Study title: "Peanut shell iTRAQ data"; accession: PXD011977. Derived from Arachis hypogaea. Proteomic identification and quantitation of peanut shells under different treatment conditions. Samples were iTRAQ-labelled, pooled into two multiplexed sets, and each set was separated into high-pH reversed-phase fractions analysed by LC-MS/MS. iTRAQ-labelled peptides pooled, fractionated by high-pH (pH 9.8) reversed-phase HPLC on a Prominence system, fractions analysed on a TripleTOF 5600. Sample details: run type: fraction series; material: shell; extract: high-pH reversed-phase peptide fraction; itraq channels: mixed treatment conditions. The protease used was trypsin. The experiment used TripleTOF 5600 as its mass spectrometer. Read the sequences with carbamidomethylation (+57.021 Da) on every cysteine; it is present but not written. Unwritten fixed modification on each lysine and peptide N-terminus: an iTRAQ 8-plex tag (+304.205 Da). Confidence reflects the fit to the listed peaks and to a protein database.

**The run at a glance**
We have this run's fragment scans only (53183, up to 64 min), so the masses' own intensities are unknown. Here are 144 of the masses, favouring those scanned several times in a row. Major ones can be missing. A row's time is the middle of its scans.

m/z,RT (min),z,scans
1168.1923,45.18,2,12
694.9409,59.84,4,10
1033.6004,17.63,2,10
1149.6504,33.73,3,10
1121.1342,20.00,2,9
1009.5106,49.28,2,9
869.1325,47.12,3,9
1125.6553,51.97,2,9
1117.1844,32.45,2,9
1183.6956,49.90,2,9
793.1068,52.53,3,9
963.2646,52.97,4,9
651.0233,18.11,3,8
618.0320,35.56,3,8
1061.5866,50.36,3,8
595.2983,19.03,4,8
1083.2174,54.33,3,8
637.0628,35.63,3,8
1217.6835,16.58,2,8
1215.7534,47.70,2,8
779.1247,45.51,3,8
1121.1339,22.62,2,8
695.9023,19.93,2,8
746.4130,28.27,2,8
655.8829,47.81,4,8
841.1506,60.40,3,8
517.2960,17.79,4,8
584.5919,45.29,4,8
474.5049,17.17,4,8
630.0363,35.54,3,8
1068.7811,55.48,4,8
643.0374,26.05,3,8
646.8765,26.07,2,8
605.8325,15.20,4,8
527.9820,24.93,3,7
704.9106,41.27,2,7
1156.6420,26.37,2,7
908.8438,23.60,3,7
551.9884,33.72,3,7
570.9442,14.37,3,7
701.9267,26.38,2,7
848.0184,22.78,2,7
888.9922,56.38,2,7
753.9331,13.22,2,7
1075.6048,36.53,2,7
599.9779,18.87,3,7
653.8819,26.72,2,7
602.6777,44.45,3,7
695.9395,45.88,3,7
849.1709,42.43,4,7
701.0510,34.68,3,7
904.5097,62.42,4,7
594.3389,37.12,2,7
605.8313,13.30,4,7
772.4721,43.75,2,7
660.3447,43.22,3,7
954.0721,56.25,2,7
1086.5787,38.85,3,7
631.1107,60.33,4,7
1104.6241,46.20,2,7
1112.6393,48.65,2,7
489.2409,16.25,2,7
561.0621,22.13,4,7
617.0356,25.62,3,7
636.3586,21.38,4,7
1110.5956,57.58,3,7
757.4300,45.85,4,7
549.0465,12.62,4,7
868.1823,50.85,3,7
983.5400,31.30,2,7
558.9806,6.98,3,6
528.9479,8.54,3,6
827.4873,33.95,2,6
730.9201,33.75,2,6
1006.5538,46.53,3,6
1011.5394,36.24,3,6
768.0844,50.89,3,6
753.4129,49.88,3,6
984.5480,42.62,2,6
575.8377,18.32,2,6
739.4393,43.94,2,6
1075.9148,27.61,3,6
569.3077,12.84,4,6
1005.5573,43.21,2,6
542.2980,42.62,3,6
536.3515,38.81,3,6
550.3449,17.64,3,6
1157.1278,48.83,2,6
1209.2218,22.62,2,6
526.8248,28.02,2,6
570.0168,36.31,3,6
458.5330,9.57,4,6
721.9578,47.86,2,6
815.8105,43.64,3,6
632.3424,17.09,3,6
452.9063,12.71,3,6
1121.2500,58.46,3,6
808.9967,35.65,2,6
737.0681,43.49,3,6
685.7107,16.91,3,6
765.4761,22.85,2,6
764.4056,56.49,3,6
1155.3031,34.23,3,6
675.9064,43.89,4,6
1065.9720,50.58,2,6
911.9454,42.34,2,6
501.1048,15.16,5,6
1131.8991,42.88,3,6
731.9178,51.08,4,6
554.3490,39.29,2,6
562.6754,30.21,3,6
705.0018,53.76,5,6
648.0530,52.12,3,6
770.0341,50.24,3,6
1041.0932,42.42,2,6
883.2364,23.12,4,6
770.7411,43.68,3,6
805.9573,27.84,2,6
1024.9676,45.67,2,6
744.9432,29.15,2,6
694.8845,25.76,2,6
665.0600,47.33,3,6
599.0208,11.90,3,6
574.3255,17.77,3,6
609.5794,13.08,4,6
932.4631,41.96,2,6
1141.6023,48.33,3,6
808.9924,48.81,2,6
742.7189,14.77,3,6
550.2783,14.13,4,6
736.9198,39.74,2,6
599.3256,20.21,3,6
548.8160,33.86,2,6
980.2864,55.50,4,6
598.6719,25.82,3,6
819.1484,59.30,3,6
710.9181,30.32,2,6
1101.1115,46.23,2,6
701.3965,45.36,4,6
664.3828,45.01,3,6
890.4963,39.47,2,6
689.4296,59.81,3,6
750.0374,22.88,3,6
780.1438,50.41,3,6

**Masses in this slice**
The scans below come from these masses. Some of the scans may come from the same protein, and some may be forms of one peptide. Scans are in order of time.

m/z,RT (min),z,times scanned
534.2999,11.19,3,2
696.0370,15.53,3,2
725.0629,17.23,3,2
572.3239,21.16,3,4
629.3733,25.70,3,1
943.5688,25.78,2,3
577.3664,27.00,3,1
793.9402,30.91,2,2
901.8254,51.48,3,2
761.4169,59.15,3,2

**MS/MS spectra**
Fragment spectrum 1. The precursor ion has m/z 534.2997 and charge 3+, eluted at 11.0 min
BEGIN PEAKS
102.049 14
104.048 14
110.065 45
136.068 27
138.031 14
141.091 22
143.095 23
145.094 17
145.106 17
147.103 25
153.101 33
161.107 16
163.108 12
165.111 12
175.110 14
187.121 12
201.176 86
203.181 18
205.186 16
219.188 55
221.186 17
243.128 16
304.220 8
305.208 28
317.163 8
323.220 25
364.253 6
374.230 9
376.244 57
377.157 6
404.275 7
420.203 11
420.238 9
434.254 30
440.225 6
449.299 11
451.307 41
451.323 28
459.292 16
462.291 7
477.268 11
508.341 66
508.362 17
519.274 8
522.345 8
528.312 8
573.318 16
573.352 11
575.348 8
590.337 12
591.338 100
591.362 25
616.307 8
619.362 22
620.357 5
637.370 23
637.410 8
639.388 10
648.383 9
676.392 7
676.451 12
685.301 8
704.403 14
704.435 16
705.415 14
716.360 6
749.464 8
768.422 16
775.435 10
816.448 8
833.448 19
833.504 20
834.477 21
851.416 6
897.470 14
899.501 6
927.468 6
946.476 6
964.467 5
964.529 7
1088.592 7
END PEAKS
Marked peaks:
451.323	y1
508.341	y2
637.370	y3
768.422	y4
897.470	y5
376.244	b1
591.338	b3
704.435	b4
619.362	y3-H2O
620.357	y3-NH3
440.225	y5-H2O++
459.292	b2-H2O
573.318	b3-H2O
816.448	b5-NH3
449.299	a2
ID: ATNLEMEGK
Confidence in the match: 99%

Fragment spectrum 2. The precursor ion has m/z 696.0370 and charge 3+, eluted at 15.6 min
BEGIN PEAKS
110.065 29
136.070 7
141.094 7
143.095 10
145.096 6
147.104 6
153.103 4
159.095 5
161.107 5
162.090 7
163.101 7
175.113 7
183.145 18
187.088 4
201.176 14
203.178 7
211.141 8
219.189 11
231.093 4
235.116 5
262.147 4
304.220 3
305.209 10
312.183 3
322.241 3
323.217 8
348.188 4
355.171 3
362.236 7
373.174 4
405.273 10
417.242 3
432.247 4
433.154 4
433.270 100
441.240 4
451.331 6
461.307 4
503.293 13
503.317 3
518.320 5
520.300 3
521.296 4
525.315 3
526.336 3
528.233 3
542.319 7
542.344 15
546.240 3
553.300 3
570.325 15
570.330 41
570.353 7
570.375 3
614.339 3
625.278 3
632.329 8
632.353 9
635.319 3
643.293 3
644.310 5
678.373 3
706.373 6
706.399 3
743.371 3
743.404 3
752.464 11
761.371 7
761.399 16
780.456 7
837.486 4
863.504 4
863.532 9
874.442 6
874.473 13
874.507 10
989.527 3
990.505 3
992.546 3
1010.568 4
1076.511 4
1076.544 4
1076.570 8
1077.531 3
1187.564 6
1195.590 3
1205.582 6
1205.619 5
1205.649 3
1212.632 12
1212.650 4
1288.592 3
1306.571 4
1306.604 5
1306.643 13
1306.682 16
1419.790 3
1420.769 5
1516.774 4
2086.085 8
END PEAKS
Marked peaks:
262.147	y2
503.293	y4
632.329	y5
761.371	y6
874.473	y7
1076.511	y9
1205.582	y10
1306.604	y11
1516.774	y13
433.270	b1
570.330	b2
780.456	b4
1010.568	b6
1212.632	b8
743.371	y6-H2O
1187.564	y10-H2O
1288.592	y11-H2O
553.300	b2-NH3
863.504	b5-H2O
992.546	b6-H2O
1195.590	b8-NH3
405.273	a1
542.344	a2
433.154	int(TESD)
643.293	int(PLTESD)
305.209	cleaved tag
ID: QHPLTESDIEELQSR
Confidence in the match: 99%

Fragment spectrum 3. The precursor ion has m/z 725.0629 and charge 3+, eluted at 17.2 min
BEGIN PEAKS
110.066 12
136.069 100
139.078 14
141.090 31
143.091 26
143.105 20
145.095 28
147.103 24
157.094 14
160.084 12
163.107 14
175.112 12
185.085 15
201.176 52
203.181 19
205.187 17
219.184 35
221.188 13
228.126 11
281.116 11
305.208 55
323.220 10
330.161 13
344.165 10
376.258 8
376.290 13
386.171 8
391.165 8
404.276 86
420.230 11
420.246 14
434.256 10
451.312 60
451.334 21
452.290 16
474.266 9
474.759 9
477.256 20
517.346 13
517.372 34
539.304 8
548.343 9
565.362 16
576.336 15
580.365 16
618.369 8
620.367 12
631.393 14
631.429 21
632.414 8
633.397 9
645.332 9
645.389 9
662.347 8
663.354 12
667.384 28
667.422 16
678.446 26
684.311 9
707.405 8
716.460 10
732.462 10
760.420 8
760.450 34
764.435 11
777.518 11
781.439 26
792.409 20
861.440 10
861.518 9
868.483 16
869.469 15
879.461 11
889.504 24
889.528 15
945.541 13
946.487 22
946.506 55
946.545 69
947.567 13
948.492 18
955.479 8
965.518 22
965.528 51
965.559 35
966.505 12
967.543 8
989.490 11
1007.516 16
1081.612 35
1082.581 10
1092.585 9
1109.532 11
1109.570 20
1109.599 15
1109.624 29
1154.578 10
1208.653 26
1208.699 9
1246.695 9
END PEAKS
Marked peaks:
451.312	y1
580.365	y2
667.384	y3
781.439	y4
868.483	y5
965.518	y6
404.276	b1
517.372	b2
760.450	b4
889.504	b5
946.506	b6
1109.570	b7
1208.653	b8
948.492	y6-NH3
474.266	y6-H2O++
474.759	y6-NH3++
376.290	a1
ID: VLNEEGYVPSNSEK
Confidence in the match: 99%

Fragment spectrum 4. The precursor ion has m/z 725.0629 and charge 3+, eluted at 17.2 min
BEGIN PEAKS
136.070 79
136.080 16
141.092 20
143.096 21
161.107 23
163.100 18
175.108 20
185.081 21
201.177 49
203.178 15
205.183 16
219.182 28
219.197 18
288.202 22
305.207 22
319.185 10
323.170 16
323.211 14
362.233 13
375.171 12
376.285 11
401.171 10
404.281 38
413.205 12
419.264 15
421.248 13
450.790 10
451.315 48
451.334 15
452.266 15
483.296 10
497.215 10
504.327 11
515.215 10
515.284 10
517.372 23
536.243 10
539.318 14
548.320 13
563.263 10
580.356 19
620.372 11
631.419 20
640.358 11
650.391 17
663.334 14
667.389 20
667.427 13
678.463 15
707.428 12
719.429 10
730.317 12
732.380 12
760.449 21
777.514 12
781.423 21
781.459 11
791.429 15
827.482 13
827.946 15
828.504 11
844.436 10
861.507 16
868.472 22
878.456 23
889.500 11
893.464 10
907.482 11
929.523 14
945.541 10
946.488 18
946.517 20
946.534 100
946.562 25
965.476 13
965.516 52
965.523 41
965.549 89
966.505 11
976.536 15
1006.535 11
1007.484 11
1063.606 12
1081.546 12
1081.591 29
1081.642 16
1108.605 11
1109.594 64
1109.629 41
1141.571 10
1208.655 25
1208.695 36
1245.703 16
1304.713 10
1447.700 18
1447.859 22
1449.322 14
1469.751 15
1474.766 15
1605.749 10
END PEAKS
Same precursor as scan 3 and at about the same time. The peaks in common include scan 3's b7, b8, y1, y2, y3, y4, y5 and y6.
Marked peaks:
451.315	y1
580.356	y2
667.389	y3
781.423	y4
868.472	y5
965.523	y6
404.281	b1
517.372	b2
631.419	b3
760.449	b4
889.500	b5
946.517	b6
1109.594	b7
1208.655	b8
376.285	a1
1081.591	a7
515.215	int(PSNSE)
ID: VLNEEGYVPSNSEK
Confidence in the match: 99%

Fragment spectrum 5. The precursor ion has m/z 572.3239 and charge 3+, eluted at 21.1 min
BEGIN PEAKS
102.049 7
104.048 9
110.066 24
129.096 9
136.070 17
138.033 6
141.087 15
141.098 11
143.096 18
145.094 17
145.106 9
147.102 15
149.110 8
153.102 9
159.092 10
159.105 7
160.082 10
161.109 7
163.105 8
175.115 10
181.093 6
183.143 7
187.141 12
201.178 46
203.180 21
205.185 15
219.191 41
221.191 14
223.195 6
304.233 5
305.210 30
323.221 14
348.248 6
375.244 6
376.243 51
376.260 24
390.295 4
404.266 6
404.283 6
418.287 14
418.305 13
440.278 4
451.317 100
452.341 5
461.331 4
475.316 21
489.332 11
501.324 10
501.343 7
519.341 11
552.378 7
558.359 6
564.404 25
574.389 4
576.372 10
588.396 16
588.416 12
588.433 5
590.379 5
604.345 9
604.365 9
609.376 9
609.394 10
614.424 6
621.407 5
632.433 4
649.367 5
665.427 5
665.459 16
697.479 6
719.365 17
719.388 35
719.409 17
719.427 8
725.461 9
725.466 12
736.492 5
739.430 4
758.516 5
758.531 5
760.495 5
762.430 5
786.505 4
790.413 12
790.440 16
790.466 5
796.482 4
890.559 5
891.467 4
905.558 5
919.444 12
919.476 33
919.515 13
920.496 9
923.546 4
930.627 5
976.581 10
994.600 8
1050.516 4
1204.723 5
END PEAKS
Marked peaks:
451.317	y1
564.404	y2
665.459	y3
796.482	y4
376.243	b1
489.332	b2
604.365	b3
719.388	b4
790.413	b5
919.476	b6
1050.516	b7
348.248	a1
461.331	a2
576.372	a3
762.430	a5
891.467	a6
ID: ALDDAEMTIK
Confidence in the match: 99%

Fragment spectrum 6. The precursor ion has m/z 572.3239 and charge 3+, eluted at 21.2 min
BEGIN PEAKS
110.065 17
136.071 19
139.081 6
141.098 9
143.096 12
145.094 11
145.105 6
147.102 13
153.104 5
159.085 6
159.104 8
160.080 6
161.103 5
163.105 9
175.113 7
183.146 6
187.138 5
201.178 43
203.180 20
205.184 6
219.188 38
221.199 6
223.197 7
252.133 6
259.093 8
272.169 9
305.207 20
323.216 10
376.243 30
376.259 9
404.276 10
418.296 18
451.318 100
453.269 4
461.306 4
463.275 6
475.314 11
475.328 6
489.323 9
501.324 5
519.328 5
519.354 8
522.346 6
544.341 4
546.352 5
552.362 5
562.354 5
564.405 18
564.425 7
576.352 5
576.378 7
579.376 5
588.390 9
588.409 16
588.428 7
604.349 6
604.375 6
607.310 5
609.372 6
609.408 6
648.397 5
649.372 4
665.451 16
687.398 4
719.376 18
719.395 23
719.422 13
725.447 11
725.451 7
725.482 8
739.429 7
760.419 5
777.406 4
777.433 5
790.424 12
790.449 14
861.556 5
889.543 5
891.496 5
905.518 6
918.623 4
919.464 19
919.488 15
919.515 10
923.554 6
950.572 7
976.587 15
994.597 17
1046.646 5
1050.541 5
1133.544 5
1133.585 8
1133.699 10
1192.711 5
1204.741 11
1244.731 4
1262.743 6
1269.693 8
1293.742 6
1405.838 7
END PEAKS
Same precursor as scan 5 and at about the same time. Recurring here: that scan's b1, b4, b5, b6, y1, y2 and y3.
Marked peaks:
451.318	y1
564.405	y2
665.451	y3
463.275	y5++
376.243	b1
604.349	b3
719.395	b4
790.424	b5
919.464	b6
1133.544	b8-H2O
ID: ALDDAEMTIK
Confidence in the match: 99%

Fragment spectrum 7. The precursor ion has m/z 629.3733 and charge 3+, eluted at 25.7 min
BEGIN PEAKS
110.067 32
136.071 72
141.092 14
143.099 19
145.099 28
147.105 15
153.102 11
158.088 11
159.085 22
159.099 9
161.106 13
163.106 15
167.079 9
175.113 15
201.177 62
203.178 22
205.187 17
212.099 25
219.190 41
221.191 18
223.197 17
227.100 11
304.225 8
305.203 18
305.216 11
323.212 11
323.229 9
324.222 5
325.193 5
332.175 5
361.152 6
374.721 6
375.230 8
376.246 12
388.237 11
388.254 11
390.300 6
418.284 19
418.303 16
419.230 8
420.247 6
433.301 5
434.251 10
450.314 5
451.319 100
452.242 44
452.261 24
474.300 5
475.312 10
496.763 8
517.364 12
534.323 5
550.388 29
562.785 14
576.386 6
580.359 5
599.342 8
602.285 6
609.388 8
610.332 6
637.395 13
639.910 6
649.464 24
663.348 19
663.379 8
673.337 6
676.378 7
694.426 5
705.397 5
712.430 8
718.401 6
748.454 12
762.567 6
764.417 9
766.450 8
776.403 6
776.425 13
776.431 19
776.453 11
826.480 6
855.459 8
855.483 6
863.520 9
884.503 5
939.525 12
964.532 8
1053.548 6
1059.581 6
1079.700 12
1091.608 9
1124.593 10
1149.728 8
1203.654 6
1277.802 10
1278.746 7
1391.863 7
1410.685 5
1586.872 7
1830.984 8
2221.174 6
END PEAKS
Marked peaks:
451.319	y1
550.388	y2
649.464	y3
452.242	b1
663.348	b3
776.425	b4
1053.548	b6
1124.593	b7
712.430	b4-CH4SO
305.216	cleaved tag
ID: M(ox)PNIYNALVVK
Confidence in the match: 99%

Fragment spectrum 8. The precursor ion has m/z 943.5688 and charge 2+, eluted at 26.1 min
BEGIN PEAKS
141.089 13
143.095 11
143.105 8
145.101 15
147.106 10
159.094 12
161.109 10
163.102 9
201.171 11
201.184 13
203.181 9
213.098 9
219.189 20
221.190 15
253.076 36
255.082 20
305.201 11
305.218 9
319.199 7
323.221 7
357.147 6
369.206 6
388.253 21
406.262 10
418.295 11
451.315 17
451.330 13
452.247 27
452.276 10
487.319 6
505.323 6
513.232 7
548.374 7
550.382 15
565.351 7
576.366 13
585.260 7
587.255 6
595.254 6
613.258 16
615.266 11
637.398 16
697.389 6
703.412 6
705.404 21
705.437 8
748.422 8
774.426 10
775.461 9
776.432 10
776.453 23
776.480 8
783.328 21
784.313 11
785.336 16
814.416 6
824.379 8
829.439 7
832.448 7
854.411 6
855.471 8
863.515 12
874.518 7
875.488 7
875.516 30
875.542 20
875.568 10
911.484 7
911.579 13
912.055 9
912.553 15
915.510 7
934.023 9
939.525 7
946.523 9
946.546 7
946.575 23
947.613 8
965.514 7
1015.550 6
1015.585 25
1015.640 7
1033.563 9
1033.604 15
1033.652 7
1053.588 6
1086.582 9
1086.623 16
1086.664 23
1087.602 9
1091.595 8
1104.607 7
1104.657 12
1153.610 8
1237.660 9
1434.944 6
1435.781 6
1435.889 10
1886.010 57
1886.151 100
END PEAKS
The same neutral mass as scan 7, in a different charge state and at about the same time. Shared peaks include that scan's b1, y1 and y2.
Marked peaks:
451.315	y1
550.382	y2
947.613	y6
452.247	b1
1435.781	b10
875.488	b5-CH4SO
ID: M(ox)PNIYNALVVK
Confidence in the match: 90%

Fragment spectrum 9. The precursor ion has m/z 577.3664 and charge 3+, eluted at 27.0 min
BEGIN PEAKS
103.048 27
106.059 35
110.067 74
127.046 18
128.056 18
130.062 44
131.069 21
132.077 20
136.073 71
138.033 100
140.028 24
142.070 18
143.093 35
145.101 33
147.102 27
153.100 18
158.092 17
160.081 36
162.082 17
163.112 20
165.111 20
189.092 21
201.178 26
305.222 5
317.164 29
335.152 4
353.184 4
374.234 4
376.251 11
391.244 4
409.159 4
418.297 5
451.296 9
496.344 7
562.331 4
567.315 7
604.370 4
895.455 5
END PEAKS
Marked peaks: no assignments
ID: not identified

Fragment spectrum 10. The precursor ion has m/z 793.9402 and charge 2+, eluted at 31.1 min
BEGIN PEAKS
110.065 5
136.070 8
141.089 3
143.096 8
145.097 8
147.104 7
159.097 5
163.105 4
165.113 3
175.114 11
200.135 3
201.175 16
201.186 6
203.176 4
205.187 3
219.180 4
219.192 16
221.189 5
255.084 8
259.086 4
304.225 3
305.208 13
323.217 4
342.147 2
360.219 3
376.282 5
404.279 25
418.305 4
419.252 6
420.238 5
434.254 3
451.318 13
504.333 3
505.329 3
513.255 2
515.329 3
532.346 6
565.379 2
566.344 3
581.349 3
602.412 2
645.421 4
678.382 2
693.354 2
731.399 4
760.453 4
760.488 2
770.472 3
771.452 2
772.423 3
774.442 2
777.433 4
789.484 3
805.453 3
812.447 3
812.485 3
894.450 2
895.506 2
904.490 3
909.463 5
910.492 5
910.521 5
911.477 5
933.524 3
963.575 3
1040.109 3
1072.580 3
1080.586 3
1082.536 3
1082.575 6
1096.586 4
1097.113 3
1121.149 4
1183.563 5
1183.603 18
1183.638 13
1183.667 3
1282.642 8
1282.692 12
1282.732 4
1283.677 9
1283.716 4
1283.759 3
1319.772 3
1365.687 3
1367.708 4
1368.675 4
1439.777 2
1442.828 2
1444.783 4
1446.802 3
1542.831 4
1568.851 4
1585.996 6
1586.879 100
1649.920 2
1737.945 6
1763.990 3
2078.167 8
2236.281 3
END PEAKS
Marked peaks:
515.329	y4
678.382	y5
910.492	y7
513.255	y8++
1082.536	y9
1183.563	y10
404.279	b1
505.329	b2
909.463	b6
1282.642	b9-NH3
376.282	a1
ID: VTGDTMYNLLR
Confidence in the match: 75%

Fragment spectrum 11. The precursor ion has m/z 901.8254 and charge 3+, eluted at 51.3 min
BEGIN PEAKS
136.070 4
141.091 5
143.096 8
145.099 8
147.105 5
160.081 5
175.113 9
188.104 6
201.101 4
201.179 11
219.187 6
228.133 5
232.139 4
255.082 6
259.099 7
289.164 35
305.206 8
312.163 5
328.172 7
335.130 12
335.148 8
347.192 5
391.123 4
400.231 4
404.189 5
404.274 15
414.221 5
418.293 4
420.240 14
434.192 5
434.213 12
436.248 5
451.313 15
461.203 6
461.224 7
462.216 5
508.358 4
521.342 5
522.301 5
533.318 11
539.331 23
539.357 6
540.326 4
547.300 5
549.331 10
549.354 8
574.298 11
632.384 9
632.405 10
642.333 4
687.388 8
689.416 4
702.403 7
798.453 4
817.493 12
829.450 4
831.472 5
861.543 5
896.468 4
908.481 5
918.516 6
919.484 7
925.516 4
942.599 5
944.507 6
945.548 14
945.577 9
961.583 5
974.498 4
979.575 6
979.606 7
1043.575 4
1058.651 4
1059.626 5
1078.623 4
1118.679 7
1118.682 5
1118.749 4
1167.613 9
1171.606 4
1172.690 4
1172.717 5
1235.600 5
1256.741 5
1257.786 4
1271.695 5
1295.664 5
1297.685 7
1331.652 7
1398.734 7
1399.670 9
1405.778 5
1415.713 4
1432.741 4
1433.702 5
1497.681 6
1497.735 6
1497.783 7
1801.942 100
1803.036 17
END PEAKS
Marked peaks:
289.164	y2
404.189	y3
461.203	y4
574.298	y5
687.388	y6
1171.606	y10
1331.652	y11
420.240	b1
533.318	b2
632.384	b3
689.416	b4
945.548	b6
ID: DIVGQQINVTCEVQQLLGN(deam)NR
Confidence in the match: 95%

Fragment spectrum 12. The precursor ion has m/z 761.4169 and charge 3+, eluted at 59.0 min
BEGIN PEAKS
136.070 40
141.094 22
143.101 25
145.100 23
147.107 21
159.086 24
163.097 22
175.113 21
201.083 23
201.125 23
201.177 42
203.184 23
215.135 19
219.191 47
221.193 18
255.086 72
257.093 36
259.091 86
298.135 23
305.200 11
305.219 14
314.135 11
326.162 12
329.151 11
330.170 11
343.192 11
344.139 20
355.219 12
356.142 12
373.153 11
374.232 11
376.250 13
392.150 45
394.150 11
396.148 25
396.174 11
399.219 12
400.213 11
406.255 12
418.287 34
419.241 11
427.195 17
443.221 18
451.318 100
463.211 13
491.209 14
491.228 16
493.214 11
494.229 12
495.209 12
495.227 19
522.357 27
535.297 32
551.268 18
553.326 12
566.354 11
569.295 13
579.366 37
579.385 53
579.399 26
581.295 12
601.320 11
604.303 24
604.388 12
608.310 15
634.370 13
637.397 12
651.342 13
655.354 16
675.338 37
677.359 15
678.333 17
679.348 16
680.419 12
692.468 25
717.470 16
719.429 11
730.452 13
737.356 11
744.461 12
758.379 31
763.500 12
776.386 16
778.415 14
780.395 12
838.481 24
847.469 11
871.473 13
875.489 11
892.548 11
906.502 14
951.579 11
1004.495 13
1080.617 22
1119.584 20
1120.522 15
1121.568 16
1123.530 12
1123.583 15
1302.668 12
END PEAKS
Marked peaks: no assignments
ID: none found

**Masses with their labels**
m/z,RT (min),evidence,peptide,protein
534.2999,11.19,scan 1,ATNLEMEGK,atpB
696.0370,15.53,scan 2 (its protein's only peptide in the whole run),QHPLTESDIEELQSR,HTH La-type RNA-binding domain-containing protein (A0A444YLL4) (rests on one peptide)
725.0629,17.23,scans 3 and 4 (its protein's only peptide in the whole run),VLNEEGYVPSNSEK,Cytochrome b561 and DOMON domain-containing protein (A0A445EI74) (rests on one peptide)
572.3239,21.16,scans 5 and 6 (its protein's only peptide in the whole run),ALDDAEMTIK,Uncharacterized protein (A0A445EE91) (rests on one peptide)
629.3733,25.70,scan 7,M(ox)PNIYNALVVK,atpB
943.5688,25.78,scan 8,M(ox)PNIYNALVVK,atpB
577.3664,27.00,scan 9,unknown,-
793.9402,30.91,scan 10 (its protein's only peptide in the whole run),VTGDTMYNLLR (uncertain),"PPIase cyclophilin-type domain-containing protein (A0A445CWX6), if the peptide is right (rests on one peptide)"
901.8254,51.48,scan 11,DIVGQQINVTCEVQQLLGN(deam)NR,atpB
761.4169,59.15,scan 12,unknown,-

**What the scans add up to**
- Scans 1, 7, 8 and 11: 3 peptides of ATP synthase subunit beta, chloroplastic (atpB, A0A191UJ49). These scans cover residues 40-50, 53-73 and 487-495 of its 498 residues.